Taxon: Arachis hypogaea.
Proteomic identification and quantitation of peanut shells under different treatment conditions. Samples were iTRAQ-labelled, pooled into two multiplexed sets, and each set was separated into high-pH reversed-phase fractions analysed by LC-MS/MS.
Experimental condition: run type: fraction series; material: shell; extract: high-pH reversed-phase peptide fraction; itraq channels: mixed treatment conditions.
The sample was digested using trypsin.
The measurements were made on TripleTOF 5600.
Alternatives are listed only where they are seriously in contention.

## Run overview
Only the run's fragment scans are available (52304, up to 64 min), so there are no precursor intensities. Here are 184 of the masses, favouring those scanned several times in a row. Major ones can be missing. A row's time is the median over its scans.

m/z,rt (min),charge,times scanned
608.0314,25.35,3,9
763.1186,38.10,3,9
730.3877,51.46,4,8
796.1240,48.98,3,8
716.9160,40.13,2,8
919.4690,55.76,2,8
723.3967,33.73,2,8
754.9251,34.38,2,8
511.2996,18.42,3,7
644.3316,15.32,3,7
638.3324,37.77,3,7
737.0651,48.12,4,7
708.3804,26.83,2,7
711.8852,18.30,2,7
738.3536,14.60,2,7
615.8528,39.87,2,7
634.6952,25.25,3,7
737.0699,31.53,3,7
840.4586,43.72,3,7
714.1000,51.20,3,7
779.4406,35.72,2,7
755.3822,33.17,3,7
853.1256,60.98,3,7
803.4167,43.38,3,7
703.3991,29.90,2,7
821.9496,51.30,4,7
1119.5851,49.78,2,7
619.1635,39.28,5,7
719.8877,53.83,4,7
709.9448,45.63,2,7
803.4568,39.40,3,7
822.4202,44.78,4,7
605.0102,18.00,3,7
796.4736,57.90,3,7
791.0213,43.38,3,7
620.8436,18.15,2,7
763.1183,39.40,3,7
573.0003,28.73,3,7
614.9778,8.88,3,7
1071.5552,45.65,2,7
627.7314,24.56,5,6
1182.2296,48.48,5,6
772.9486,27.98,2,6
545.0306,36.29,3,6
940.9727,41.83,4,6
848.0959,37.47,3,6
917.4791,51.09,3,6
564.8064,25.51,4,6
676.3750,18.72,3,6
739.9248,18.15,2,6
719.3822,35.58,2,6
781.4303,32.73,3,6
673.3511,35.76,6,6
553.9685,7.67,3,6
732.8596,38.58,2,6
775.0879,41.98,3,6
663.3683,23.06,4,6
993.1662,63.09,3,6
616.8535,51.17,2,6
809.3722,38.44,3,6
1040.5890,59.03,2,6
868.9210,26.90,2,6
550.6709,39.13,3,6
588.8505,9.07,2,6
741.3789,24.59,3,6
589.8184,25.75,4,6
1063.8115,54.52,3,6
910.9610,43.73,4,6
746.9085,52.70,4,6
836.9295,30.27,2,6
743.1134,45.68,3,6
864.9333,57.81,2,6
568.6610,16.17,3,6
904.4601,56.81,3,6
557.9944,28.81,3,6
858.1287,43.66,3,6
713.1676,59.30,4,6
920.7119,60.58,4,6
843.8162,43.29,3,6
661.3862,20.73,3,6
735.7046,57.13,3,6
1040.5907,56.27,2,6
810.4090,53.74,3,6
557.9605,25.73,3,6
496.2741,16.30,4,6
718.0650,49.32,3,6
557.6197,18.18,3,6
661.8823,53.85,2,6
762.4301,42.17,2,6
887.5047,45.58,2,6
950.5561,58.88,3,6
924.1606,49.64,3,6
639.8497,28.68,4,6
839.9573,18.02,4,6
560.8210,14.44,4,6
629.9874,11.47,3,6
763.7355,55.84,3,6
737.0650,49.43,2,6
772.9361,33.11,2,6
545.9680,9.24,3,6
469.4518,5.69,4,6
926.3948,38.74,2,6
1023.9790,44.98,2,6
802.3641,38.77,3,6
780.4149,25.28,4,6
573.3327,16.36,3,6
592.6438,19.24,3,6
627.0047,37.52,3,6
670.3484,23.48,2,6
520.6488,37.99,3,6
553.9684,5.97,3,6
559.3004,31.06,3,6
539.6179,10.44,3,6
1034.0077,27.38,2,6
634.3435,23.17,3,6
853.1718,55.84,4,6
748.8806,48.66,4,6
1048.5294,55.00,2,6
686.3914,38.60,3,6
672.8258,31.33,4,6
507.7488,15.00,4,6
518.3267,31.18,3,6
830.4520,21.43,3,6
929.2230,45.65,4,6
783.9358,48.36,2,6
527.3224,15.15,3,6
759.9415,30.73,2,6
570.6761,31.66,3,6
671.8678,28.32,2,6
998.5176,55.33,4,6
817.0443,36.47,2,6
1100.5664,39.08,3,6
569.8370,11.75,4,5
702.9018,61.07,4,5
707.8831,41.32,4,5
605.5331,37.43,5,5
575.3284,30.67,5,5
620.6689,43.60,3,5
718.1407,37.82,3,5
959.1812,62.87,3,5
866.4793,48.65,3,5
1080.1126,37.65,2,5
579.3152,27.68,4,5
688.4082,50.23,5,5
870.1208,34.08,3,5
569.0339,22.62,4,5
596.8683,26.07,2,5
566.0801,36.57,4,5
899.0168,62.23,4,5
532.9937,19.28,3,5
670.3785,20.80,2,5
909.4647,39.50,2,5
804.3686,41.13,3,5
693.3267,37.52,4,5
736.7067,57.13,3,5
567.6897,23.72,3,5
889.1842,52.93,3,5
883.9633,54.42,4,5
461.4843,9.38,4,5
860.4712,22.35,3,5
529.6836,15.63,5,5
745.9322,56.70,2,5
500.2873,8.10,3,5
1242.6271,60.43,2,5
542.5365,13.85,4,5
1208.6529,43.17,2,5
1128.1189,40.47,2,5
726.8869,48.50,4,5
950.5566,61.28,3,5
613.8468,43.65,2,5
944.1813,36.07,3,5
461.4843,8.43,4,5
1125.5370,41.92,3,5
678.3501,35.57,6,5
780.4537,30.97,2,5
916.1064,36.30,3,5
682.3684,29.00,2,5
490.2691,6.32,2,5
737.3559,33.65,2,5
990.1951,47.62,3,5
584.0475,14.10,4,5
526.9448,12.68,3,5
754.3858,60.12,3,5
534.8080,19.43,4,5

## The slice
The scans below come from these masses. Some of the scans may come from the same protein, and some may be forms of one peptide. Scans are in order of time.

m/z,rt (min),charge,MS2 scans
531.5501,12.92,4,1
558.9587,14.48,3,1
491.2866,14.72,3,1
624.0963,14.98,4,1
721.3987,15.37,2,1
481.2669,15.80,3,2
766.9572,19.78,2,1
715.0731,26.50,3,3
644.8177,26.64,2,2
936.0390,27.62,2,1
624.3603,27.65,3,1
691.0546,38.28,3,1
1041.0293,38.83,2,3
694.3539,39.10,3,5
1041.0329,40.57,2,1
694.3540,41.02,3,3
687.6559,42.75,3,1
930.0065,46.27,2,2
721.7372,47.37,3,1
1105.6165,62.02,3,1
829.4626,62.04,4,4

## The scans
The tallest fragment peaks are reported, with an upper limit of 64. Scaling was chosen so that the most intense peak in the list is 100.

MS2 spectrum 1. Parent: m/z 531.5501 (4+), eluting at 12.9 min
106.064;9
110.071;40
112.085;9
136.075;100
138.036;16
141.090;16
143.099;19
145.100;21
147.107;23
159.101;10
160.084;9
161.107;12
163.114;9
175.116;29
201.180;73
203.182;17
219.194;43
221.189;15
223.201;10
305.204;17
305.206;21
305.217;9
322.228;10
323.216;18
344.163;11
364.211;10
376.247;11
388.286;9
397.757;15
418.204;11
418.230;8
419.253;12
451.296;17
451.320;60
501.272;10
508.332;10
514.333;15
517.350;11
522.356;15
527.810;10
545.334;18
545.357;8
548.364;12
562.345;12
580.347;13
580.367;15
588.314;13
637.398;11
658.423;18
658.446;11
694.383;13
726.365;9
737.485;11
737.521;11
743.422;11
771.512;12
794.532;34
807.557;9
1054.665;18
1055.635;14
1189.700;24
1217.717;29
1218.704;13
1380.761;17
Peak labels: 136.075 [Y immonium], 451.320 [y1], 562.345 [y2-H2O], 580.367 [y2], 737.521 [b1], 743.422 [y3], 794.532 [b2], 1054.665 [b4], 1217.717 [b5], 1380.761 [b6]
First choice: [+304.2054]-K[+304.2054]GPYYYYEK[+304.2054] - 99%
Source protein: Prolyl endopeptidase (Ahy_A09g041845, A0A445BDY1)

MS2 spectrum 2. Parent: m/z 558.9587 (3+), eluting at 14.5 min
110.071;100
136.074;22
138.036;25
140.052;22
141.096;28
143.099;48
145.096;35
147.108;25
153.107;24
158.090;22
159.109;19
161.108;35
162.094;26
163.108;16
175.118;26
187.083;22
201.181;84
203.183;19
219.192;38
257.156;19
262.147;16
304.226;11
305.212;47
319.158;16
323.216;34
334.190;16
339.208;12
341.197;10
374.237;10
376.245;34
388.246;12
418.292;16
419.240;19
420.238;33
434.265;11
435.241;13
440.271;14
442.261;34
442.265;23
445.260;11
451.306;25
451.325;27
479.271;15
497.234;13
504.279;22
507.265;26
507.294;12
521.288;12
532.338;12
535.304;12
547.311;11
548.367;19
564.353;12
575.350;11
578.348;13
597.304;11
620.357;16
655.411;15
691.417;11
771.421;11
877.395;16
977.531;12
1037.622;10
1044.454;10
Peak labels: 110.071 [H immonium], 158.090 [y1-NH3], 175.118 [y1], 257.156 [b2^2], 262.147 [y2], 305.212 [cleaved tag], 334.190 [b4-H2O^2], 442.265 [b1], 504.279 [y4], 877.395 [y7]
First choice: [+304.2054]-HAATLEEDLESR - 98%
Source protein: Ubiquitin-like protease family profile domain-containing protein (Ahy_A07g033395, A0A445C957)

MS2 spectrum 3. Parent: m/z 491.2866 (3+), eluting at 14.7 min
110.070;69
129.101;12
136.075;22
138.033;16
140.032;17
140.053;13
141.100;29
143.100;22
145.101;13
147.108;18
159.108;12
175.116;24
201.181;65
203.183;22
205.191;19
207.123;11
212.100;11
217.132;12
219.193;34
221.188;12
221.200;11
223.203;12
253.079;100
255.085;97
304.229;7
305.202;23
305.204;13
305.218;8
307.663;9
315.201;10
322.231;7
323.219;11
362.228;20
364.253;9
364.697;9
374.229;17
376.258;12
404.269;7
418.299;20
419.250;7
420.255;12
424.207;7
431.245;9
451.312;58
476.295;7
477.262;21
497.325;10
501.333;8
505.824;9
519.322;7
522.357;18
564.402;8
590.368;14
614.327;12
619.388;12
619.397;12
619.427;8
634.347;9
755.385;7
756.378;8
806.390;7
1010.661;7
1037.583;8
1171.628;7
Peak labels: 110.070 [H immonium], 307.663 [b3^2], 362.228 [b1], 451.312 [y1], 477.262 [b2], 564.402 [y2], 614.327 [b3]
First choice: [+304.2054]-GDHFFIK[+304.2054] - 95%
Source protein: Prolyl endopeptidase (Ahy_A09g041845, A0A445BDY1)

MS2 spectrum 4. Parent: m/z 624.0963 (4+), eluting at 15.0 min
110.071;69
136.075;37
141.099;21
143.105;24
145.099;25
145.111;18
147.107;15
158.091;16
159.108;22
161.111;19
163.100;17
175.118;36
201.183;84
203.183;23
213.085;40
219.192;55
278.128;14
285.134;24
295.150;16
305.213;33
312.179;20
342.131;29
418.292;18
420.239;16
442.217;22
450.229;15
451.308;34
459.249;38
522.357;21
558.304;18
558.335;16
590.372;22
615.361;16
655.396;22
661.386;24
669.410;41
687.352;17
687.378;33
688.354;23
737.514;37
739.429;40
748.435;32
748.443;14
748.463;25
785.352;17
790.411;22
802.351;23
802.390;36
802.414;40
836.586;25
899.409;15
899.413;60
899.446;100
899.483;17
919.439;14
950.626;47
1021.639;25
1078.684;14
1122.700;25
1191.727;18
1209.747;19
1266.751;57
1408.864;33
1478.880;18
Peak labels: 110.071 [H immonium], 158.091 [y1-NH3], 175.118 [y1], 285.134 [FH internal], 295.150 [y2-NH3], 305.213 [cleaved tag], 312.179 [y2], 342.131 [PDE internal], 442.217 [y3-NH3], 450.229 [y7^2], 459.249 [y3], 558.304 [y4], 669.410 [b8^2], 687.352 [y5], 737.514 [b1], 739.429 [b10-H2O^2], 748.435 [b10^2], 785.352 [y6-NH3], 802.390 [y6], 836.586 [b2], 899.446 [y7], 950.626 [b3], 1122.700 [b5], 1191.727 [b6-H2O], 1209.747 [b6], 1266.751 [b7], 1408.864 [b9]
First choice: [+304.2054]-K[+304.2054]VNATSGAASVPDEVFHR - 99%
Source protein: Protein SSUH2 homolog (Ahy_B04g072524, A0A444ZN52)

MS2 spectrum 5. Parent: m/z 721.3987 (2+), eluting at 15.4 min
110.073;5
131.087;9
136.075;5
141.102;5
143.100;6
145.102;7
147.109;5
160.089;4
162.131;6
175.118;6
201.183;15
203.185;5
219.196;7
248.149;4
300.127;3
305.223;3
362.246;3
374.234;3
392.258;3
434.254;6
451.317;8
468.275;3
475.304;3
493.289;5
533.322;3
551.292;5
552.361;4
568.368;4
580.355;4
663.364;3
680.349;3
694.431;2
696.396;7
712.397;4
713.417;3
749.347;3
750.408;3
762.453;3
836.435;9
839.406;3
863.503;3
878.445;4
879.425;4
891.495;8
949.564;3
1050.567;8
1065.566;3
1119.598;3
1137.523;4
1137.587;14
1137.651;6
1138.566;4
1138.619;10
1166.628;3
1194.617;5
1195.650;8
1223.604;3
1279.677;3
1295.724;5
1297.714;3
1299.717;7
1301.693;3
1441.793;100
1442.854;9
Peak labels: 175.118 [y1], 493.289 [b2], 551.292 [y4], 680.349 [y5], 712.397 [prec-H2O^2], 762.453 [b5], 836.435 [y7], 891.495 [b6], 1050.567 [y9], 1166.628 [b8], 1441.793 [prec]
First choice: [+304.2054]-STIGVEFQTR - 90%
Source protein: Ras-related protein (Ahy_A03g010616, A0A445DMY3)

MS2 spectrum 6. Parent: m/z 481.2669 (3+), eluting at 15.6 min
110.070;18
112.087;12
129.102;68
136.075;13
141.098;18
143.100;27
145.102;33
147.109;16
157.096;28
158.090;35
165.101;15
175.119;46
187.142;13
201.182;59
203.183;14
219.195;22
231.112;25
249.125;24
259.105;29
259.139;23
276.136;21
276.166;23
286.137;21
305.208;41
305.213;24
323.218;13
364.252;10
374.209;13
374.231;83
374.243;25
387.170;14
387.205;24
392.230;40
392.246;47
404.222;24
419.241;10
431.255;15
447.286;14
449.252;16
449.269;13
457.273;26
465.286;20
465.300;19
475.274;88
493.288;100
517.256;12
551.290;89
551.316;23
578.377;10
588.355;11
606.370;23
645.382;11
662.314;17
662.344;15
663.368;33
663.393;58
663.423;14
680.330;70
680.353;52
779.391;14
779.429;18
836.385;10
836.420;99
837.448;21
The same neutral mass as scan 5, at another charge and at about the same time. The peaks in common include scan 5's b2, y1, y4 and y7.
Peak labels: 112.087 [R-NH3 immonium], 129.102 [GV-CO internal], 157.096 [GV internal], 158.090 [y1-NH3], 175.119 [y1], 259.139 [y2-NH3], 276.166 [y2], 286.137 [GVE internal], 305.213 [cleaved tag], 364.252 [a1], 392.246 [b1], 404.222 [y3], 465.300 [a2], 475.274 [b2-H2O], 493.288 [b2], 551.290 [y4], 578.377 [a3], 588.355 [b3-H2O], 606.370 [b3], 645.382 [b4-H2O], 662.314 [y5-H2O], 663.393 [b4], 680.330 [y5], 779.391 [y6], 836.420 [y7]
First choice: [+304.2054]-STIGVEFQTR - 99%
Source protein: Ras-related protein (Ahy_A03g010616, A0A445DMY3)

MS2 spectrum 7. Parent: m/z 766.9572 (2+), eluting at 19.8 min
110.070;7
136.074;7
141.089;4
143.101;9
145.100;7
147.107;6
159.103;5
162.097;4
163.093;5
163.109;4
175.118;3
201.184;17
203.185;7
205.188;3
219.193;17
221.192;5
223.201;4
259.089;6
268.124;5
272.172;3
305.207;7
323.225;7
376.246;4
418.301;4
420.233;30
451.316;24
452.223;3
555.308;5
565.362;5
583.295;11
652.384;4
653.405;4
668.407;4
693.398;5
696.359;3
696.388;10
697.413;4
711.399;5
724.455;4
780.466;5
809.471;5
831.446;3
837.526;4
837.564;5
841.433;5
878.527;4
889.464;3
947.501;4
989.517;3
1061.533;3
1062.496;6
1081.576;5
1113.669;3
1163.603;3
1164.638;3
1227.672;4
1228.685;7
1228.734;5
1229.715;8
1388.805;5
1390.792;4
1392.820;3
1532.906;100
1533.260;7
Peak labels: 136.074 [Y immonium], 420.233 [b1], 451.316 [y1], 555.308 [a2], 583.295 [b2], 696.388 [b3], 724.455 [y4], 809.471 [b4], 837.526 [y5], 1113.669 [y7], 1532.906 [prec]
First choice: [+304.2054]-DYIISSVK[+304.2054] - 98%
Source protein: ER membrane protein complex subunit 10 (Ahy_B04g073637, A0A444ZQW5)

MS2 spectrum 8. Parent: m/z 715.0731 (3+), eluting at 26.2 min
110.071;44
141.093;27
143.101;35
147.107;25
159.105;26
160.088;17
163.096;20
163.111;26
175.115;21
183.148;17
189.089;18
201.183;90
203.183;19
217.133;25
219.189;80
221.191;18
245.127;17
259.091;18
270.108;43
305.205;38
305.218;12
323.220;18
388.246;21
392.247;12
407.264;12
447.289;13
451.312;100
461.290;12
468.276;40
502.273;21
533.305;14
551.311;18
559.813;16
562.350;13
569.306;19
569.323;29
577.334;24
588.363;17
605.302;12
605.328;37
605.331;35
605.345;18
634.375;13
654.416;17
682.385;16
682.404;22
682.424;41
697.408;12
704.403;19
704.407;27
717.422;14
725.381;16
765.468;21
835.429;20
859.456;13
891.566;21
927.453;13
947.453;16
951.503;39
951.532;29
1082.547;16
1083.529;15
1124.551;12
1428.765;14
Peak labels: 110.071 [H immonium], 451.312 [y1], 468.276 [b1], 502.273 [b6-H2O^2], 559.813 [b7^2], 577.334 [a2], 605.331 [b2], 704.403 [b3], 765.468 [y5], 835.429 [b4]
First choice: [+304.2054]-YHVMVSPFIGASVK[+304.2054] - 99%
Source protein: Subtilisin-like protease SBT1.3 (Ahy_B09g100183, A0A444XX17)

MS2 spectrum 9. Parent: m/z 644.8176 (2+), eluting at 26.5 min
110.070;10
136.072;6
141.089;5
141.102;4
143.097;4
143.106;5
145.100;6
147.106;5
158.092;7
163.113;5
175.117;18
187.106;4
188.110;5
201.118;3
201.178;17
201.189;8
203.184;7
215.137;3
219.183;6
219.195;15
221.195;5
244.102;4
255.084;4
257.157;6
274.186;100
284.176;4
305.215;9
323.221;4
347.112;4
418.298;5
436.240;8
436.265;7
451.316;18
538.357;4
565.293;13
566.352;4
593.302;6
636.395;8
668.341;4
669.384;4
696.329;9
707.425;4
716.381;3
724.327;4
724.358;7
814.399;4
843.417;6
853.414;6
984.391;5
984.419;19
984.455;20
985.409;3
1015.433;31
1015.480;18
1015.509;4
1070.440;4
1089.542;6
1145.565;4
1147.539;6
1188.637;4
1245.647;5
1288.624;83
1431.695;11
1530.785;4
Peak labels: 158.092 [y1-NH3], 175.117 [y1], 257.157 [y2-NH3], 274.186 [y2], 565.293 [b2], 593.302 [y5], 668.341 [a3], 696.329 [b3], 724.358 [y6], 843.417 [b4], 1015.433 [b6], 1288.624 [prec]
First choice: [+304.2054]-MEMFGDVR - 98%
Source protein: Prolyl endopeptidase (Ahy_A09g041845, A0A445BDY1)

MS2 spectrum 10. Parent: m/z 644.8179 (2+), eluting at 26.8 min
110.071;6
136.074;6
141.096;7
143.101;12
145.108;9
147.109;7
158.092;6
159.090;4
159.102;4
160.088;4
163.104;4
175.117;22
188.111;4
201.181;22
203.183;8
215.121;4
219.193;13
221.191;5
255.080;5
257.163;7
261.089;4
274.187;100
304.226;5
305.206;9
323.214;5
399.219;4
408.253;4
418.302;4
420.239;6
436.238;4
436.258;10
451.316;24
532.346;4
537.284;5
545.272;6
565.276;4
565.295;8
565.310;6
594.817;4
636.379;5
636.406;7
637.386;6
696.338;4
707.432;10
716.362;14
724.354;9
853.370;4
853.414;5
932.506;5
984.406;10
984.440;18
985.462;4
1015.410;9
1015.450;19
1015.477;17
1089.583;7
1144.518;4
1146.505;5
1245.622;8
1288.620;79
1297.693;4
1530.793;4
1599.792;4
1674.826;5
Same precursor as scan 9 and at about the same time. Recurring here: scan 9's b2, b3, b6, y1, y2 and y6.
Peak labels: 158.092 [y1-NH3], 175.117 [y1], 257.163 [y2-NH3], 274.187 [y2], 408.253 [a1], 436.258 [b1], 565.295 [b2], 696.338 [b3], 724.354 [y6], 1015.450 [b6]
First choice: [+304.2054]-MEMFGDVR - 99%
Source protein: Prolyl endopeptidase (Ahy_A09g041845, A0A445BDY1)

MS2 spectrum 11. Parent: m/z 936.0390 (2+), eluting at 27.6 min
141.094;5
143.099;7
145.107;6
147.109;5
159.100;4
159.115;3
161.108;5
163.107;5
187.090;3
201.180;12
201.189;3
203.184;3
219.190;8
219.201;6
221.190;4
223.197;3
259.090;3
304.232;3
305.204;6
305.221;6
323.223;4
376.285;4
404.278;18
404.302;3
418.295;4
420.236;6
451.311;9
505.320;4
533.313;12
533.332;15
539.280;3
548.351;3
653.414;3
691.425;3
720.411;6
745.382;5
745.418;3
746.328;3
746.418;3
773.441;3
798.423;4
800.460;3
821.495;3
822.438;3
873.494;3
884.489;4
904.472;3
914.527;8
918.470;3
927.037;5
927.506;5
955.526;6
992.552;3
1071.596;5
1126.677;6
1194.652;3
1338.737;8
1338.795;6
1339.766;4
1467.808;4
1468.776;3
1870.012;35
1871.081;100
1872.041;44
Peak labels: 376.285 [a1], 404.278 [b1], 451.311 [y1], 505.320 [a2], 533.332 [b2], 653.414 [y3], 745.418 [b4], 914.527 [y5], 927.037 [prec-H2O^2], 1071.596 [b7], 1126.677 [y7], 1338.737 [y9], 1467.808 [y10], 1871.081 [prec]
First choice: [+304.2054]-VEPDVLNFTTK[+304.2054] - 99%
Source protein: Subtilisin-like protease SBT1.3 (Ahy_B09g100183, A0A444XX17)

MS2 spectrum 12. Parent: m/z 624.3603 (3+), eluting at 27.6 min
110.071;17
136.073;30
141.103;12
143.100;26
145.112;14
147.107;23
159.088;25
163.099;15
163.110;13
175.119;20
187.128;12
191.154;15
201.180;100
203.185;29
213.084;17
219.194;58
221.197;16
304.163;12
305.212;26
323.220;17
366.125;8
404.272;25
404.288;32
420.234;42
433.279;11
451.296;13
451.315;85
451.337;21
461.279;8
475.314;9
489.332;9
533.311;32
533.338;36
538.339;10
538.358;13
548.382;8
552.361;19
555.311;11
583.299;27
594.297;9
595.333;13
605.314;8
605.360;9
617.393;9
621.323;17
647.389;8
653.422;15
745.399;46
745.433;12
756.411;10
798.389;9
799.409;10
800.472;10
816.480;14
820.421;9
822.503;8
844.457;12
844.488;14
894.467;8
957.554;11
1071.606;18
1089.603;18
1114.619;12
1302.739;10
Same neutral mass as scan 11, at another charge and at about the same time. Shared peaks include that scan's b1, b7, y1 and y3.
Peak labels: 305.212 [cleaved tag], 404.288 [b1], 451.315 [y1], 533.311 [b2], 552.361 [y2], 653.422 [y3], 745.399 [b4], 800.472 [y4], 844.457 [b5], 957.554 [b6], 1071.606 [b7]
First choice: [+304.2054]-VEPDVLNFTTK[+304.2054] - 99%
Source protein: Subtilisin-like protease SBT1.3 (Ahy_B09g100183, A0A444XX17)

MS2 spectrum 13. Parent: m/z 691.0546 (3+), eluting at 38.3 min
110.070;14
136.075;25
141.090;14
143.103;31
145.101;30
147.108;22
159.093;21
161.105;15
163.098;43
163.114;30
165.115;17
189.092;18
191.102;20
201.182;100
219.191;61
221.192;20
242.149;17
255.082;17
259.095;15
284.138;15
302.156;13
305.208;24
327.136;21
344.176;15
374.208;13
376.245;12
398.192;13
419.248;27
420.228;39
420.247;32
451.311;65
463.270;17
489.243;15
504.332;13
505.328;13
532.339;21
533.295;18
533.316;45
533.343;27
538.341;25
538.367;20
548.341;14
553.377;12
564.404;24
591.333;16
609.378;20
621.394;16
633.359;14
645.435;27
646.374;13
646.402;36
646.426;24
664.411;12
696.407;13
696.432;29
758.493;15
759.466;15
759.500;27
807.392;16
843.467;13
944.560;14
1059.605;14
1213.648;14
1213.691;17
Peak labels: nothing assigned
First choice: no confident match

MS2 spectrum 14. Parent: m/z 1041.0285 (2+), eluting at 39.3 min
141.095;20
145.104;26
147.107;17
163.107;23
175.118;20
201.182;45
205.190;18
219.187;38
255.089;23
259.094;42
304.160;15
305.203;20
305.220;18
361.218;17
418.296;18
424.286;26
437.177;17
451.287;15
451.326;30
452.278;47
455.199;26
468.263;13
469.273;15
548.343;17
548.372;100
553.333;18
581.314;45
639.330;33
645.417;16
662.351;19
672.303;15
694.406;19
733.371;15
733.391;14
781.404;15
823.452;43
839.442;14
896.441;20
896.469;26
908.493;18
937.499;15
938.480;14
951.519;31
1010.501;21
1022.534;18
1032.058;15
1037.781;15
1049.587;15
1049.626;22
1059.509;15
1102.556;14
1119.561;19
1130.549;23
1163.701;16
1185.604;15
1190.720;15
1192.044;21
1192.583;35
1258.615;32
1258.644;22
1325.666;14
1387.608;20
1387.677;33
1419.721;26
Peak labels: 175.118 [y1], 361.218 [y3], 424.286 [a1], 452.278 [b1], 553.333 [a2], 581.314 [b2], 662.351 [y6], 694.406 [b3], 733.391 [y7], 823.452 [b4], 896.441 [y8], 951.519 [b5], 1022.534 [b6], 1059.509 [y9], 1130.549 [y10], 1185.604 [b7], 1258.615 [y11], 1419.721 [b9]
First choice: [+304.2054]-FELEQAYYATAESVR - 99%
Source protein: Alpha-1,4 glucan phosphorylase (Ahy_B01g051884, A0A445AN05)

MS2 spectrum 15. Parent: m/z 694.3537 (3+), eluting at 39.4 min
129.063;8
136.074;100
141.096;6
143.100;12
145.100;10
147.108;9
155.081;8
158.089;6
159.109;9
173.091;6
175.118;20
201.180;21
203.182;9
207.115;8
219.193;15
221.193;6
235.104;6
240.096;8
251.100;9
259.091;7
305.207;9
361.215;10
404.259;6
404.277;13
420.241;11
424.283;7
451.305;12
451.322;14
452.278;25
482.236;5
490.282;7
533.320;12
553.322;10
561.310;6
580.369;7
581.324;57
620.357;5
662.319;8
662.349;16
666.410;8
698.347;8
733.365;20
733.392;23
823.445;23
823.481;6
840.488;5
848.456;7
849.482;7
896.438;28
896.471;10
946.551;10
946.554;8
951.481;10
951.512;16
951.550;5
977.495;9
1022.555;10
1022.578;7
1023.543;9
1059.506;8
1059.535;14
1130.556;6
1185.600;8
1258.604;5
The same neutral mass as scan 14, in a different charge state and at about the same time. The peaks in common include scan 14's y1, y3, y6, y7, y8, y9, y10 and y11.
Peak labels: 136.074 [Y immonium], 155.081 [AT-H2O internal], 173.091 [AT internal], 175.118 [y1], 361.215 [y3], 424.283 [a1], 452.278 [b1], 553.322 [a2], 561.310 [y5], 581.324 [b2], 662.349 [y6], 666.410 [a3], 733.392 [y7], 823.445 [b4], 896.438 [y8], 951.512 [b5], 1022.555 [b6], 1059.506 [y9], 1130.556 [y10], 1185.600 [b7], 1258.604 [y11]
First choice: [+304.2054]-FELEQAYYATAESVR - 99%
Source protein: Alpha-1,4 glucan phosphorylase (Ahy_B01g051884, A0A445AN05)

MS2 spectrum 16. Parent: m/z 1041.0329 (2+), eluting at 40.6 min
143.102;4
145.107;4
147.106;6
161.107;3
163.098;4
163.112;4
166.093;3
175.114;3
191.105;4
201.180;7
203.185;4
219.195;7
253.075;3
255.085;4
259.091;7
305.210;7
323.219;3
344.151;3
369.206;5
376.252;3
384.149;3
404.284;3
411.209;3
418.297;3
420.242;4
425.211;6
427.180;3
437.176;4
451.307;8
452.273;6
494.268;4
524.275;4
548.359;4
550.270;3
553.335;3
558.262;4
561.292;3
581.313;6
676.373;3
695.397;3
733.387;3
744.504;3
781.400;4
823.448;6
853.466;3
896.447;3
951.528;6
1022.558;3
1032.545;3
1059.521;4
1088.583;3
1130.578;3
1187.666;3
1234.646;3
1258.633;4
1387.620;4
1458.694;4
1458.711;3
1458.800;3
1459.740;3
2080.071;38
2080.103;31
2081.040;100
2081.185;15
The same precursor as scan 14. Recurring here: scan 14's b1, b2, b4, y7, y8 and y9.
Peak labels: 305.210 [cleaved tag], 452.273 [b1], 553.335 [a2], 561.292 [y5], 581.313 [b2], 733.387 [y7], 823.448 [b4], 896.447 [y8], 1022.558 [b6], 1059.521 [y9], 2081.040 [prec]
First choice: [+304.2054]-FELEQAYYATAESVR - 90%
Source protein: Alpha-1,4 glucan phosphorylase (Ahy_B01g051884, A0A445AN05)

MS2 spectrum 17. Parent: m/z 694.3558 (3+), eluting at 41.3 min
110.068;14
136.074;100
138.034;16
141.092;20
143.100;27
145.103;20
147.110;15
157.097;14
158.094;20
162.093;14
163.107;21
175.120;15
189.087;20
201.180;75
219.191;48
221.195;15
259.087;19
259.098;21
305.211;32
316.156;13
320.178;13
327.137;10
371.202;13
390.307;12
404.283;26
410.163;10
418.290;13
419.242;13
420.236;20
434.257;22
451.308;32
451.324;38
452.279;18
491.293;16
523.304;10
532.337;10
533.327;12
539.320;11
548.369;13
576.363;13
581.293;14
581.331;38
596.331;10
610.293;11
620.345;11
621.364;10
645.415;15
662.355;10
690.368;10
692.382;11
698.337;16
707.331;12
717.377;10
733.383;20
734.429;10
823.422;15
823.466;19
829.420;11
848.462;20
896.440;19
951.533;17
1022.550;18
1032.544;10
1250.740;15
The same neutral mass as scan 14, in a different charge state, but 2 min later. Shared peaks include scan 14's b1, b4, b6, y1, y6, y7 and y8.
Peak labels: 136.074 [Y immonium], 158.094 [y1-NH3], 175.120 [y1], 452.279 [b1], 581.331 [b2], 662.355 [y6], 733.383 [y7], 823.466 [b4], 896.440 [y8], 1022.550 [b6]
First choice: [+304.2054]-FELEQAYYATAESVR - 99%
Source protein: Alpha-1,4 glucan phosphorylase (Ahy_B01g051884, A0A445AN05)

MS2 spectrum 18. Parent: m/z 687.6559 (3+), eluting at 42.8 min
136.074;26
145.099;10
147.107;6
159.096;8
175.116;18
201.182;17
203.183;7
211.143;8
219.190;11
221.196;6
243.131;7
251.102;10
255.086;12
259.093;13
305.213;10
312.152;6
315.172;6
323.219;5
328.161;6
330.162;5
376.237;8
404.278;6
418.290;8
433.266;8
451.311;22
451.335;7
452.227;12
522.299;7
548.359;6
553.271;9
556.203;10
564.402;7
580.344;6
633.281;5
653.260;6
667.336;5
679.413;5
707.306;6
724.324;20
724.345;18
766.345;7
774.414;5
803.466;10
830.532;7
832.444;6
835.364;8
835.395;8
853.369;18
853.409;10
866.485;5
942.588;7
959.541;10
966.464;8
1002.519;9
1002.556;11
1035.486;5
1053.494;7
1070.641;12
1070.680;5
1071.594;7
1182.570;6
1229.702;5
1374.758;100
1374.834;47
Peak labels: 136.074 [Y immonium], 175.116 [y1], 251.102 [a2], 452.227 [y4], 553.271 [y5], 556.203 [b4], 653.260 [b5], 707.306 [y7-NH3], 724.345 [y7], 766.345 [b6], 835.364 [y8-H2O], 853.369 [y8], 966.464 [y9], 1035.486 [y10-H2O], 1053.494 [y10]
First choice: YDYNPLLESLEGNTGYGR - 99%
Source protein: Alpha-1,4 glucan phosphorylase (Ahy_B01g051884, A0A445AN05)

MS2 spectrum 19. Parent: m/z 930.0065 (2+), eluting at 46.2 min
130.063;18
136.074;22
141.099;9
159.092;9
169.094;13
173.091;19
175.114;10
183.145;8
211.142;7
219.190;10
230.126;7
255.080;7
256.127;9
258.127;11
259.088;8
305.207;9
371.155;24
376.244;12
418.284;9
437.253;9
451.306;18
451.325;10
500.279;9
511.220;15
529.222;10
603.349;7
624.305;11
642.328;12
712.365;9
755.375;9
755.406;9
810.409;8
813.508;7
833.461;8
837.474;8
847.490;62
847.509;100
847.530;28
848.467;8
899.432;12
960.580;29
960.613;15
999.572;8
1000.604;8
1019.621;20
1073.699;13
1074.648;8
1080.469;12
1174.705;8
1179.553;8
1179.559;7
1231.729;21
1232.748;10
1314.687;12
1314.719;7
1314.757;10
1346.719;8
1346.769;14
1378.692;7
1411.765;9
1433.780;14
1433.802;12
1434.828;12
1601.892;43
Peak labels: 136.074 [Y immonium], 159.092 [W immonium], 230.126 [a2], 256.127 [PAS internal], 258.127 [b2], 371.155 [PASD internal], 437.253 [y3], 529.222 [PASDGT internal], 847.509 [y7], 899.432 [b9], 960.580 [y8], 1174.705 [y10], 1231.729 [y11], 1346.769 [y12], 1433.802 [y13], 1601.892 [y15]
First choice: WAPASDGTLIPISIVYR - 99%
Source protein: Prolyl endopeptidase (Ahy_A09g041845, A0A445BDY1)

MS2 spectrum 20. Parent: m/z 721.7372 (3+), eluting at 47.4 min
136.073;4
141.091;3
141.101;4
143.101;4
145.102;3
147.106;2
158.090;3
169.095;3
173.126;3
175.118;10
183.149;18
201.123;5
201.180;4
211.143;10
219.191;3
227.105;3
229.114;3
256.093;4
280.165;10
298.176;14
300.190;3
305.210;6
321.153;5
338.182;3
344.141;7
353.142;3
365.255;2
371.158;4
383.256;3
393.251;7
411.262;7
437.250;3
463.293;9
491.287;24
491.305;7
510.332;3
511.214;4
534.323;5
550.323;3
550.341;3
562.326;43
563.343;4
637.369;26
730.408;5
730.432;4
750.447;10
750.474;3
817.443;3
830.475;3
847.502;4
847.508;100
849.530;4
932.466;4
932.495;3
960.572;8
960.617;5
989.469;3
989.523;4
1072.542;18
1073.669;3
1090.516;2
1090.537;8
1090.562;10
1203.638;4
Compared with scan 19, the neutral mass is about 304.19 Da heavier. Recurring here: scan 19's y3, y7 and y8. Shifted by that mass: scan 19's b2 to 562.326, b9 to 1203.638.
Peak labels: 136.073 [Y immonium], 141.101 [AP-CO internal], 158.090 [y1-NH3], 169.095 [AP internal], 173.126 [IS-CO internal], 175.118 [y1], 183.149 [IP-CO internal], 201.123 [IS internal], 211.143 [IP internal], 280.165 [PIS-H2O internal], 298.176 [PIS internal], 300.190 [SIV internal], 305.210 [cleaved tag], 321.153 [y2-NH3], 338.182 [y2], 437.250 [y3], 463.293 [a1], 491.287 [b1], 534.323 [a2], 550.341 [y4], 562.326 [b2], 637.369 [y5], 730.408 [b4], 750.447 [y6], 817.443 [b5], 830.475 [y7-NH3], 847.502 [y7], 932.466 [b6], 960.572 [y8], 1072.542 [b8-H2O], 1073.669 [y9], 1090.537 [b8], 1203.638 [b9]
First choice: [+304.2054]-WAPASDGTLIPISIVYR - 99%
Source protein: Prolyl endopeptidase (Ahy_A09g041845, A0A445BDY1)

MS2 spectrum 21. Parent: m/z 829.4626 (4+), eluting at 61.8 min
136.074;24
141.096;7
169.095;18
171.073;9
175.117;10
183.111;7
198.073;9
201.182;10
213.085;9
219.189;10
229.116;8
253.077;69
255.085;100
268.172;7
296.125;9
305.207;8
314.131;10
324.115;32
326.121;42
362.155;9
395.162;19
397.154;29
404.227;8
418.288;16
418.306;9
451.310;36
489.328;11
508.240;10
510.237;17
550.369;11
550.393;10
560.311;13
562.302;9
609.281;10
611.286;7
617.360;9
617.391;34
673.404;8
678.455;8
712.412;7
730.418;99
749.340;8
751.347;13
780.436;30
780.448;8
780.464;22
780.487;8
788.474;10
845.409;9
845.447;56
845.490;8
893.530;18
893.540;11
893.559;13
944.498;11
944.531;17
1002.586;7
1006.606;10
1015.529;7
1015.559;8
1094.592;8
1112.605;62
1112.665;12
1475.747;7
Peak labels: 136.074 [Y immonium], 418.288 [b1], 451.310 [y1], 489.328 [b2], 550.393 [y2], 617.391 [b3], 678.455 [y3], 780.448 [b4], 893.540 [b5], 1006.606 [b6]
First choice: [+304.2054]-LAQYILQVTGESIDPDTLFDIQVK[+304.2054] - 90%
Source protein: Alpha-1,4 glucan phosphorylase (Ahy_B01g051884, A0A445AN05)

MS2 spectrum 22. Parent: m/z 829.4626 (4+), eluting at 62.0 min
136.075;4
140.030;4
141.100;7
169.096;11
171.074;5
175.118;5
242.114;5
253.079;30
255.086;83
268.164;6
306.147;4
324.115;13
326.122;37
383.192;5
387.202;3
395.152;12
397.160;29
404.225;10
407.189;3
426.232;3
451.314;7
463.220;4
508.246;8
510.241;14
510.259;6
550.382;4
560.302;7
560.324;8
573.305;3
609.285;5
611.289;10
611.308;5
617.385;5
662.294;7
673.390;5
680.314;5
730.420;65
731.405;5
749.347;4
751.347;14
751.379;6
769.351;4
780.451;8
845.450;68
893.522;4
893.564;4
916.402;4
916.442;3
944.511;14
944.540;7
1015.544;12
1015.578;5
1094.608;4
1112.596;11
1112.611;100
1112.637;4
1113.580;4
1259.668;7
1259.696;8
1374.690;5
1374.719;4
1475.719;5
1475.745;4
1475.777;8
The same precursor as scan 21 and at about the same time. Shared peaks include scan 21's b3, b4, b5, y1 and y2.
Peak labels: 136.075 [Y immonium], 451.314 [y1], 550.382 [y2], 617.385 [b3], 731.405 [y10-H2O^2], 780.451 [b4], 845.450 [y12-H2O^2], 893.522 [b5], 1259.668 [y20-NH3^2]
First choice: [+304.2054]-LAQYILQVTGESIDPDTLFDIQVK[+304.2054] - 60%
Source protein: Alpha-1,4 glucan phosphorylase (Ahy_B01g051884, A0A445AN05), if the peptide is right

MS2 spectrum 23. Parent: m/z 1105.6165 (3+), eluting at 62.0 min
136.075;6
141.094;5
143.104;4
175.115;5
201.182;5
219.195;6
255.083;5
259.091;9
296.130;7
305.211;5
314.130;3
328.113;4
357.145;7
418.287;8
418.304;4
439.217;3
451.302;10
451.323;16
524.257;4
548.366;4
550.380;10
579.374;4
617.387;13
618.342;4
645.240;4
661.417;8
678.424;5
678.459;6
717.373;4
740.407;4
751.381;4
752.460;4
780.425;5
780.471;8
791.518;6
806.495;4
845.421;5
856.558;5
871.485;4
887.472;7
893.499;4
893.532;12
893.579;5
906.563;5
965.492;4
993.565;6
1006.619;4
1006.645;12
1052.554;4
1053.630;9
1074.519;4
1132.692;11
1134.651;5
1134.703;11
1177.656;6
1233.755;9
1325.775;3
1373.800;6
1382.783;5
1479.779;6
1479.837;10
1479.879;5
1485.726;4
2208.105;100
Same neutral mass as scan 21, at another charge and at about the same time. Recurring here: scan 21's b3, b5, b6, y2 and y3.
Peak labels: 136.075 [Y immonium], 305.211 [cleaved tag], 328.113 [DPD internal], 418.304 [b1], 451.323 [y1], 550.380 [y2], 617.387 [b3], 661.417 [y3-NH3], 678.459 [y3], 752.460 [a4], 780.471 [b4], 791.518 [y4], 893.532 [b5], 906.563 [y5], 1006.619 [b6], 1053.630 [y6], 1134.703 [b7], 1233.755 [b8], 1373.800 [b10-H2O], 1382.783 [y9], 1479.837 [y10]
First choice: [+304.2054]-LAQYILQVTGESIDPDTLFDIQVK[+304.2054] - 99%
Source protein: Alpha-1,4 glucan phosphorylase (Ahy_B01g051884, A0A445AN05)

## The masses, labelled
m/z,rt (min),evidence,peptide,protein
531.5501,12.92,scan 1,[+304.2054]-K[+304.2054]GPYYYYEK[+304.2054],Prolyl endopeptidase (A0A445BDY1)
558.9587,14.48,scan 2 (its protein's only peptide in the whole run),[+304.2054]-HAATLEEDLESR,Ubiquitin-like protease family profile domain-containing protein (A0A445C957) (rests on one peptide)
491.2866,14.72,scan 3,[+304.2054]-GDHFFIK[+304.2054],Prolyl endopeptidase (A0A445BDY1)
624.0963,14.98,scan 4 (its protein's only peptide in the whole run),[+304.2054]-K[+304.2054]VNATSGAASVPDEVFHR,Protein SSUH2 homolog (A0A444ZN52) (rests on one peptide)
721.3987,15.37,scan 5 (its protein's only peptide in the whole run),[+304.2054]-STIGVEFQTR,Ras-related protein (A0A445DMY3) (rests on one peptide)
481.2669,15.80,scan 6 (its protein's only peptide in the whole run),[+304.2054]-STIGVEFQTR,Ras-related protein (A0A445DMY3) (rests on one peptide)
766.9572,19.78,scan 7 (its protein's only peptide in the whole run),[+304.2054]-DYIISSVK[+304.2054],ER membrane protein complex subunit 10 (A0A444ZQW5) (rests on one peptide)
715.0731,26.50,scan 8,[+304.2054]-YHVMVSPFIGASVK[+304.2054],Subtilisin-like protease SBT1.3 (A0A444XX17)
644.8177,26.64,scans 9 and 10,[+304.2054]-MEMFGDVR,Prolyl endopeptidase (A0A445BDY1)
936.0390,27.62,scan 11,[+304.2054]-VEPDVLNFTTK[+304.2054],Subtilisin-like protease SBT1.3 (A0A444XX17)
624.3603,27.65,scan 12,[+304.2054]-VEPDVLNFTTK[+304.2054],Subtilisin-like protease SBT1.3 (A0A444XX17)
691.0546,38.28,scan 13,unknown,-
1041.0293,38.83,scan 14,[+304.2054]-FELEQAYYATAESVR,"Alpha-1,4 glucan phosphorylase (A0A445AN05)"
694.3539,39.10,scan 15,[+304.2054]-FELEQAYYATAESVR,"Alpha-1,4 glucan phosphorylase (A0A445AN05)"
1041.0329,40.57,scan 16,[+304.2054]-FELEQAYYATAESVR,"Alpha-1,4 glucan phosphorylase (A0A445AN05)"
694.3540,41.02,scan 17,[+304.2054]-FELEQAYYATAESVR,"Alpha-1,4 glucan phosphorylase (A0A445AN05)"
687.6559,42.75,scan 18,YDYNPLLESLEGNTGYGR,"Alpha-1,4 glucan phosphorylase (A0A445AN05)"
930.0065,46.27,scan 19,WAPASDGTLIPISIVYR,Prolyl endopeptidase (A0A445BDY1)
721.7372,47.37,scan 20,[+304.2054]-WAPASDGTLIPISIVYR,Prolyl endopeptidase (A0A445BDY1)
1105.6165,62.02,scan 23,[+304.2054]-LAQYILQVTGESIDPDTLFDIQVK[+304.2054],"Alpha-1,4 glucan phosphorylase (A0A445AN05)"
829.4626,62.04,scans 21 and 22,[+304.2054]-LAQYILQVTGESIDPDTLFDIQVK[+304.2054],"Alpha-1,4 glucan phosphorylase (A0A445AN05)"

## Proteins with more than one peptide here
- Scans 1, 3, 9, 10, 19 and 20: 4 peptides of Prolyl endopeptidase (Ahy_A09g041845, A0A445BDY1). These scans cover residues 82-89, 150-158, 361-367 and 511-527 of its 776 residues.
- Scans 8, 11 and 12: 2 peptides of Subtilisin-like protease SBT1.3 (Ahy_B09g100183, A0A444XX17). These scans cover residues 716-740 of its 785 residues.
- Scans 14, 15, 16, 17, 18, 21 and 23: 3 peptides of Alpha-1,4 glucan phosphorylase (Ahy_B01g051884, A0A445AN05). These scans cover residues 58-72, 558-581 and 767-784 of its 850 residues. Scan 22 may belong here too.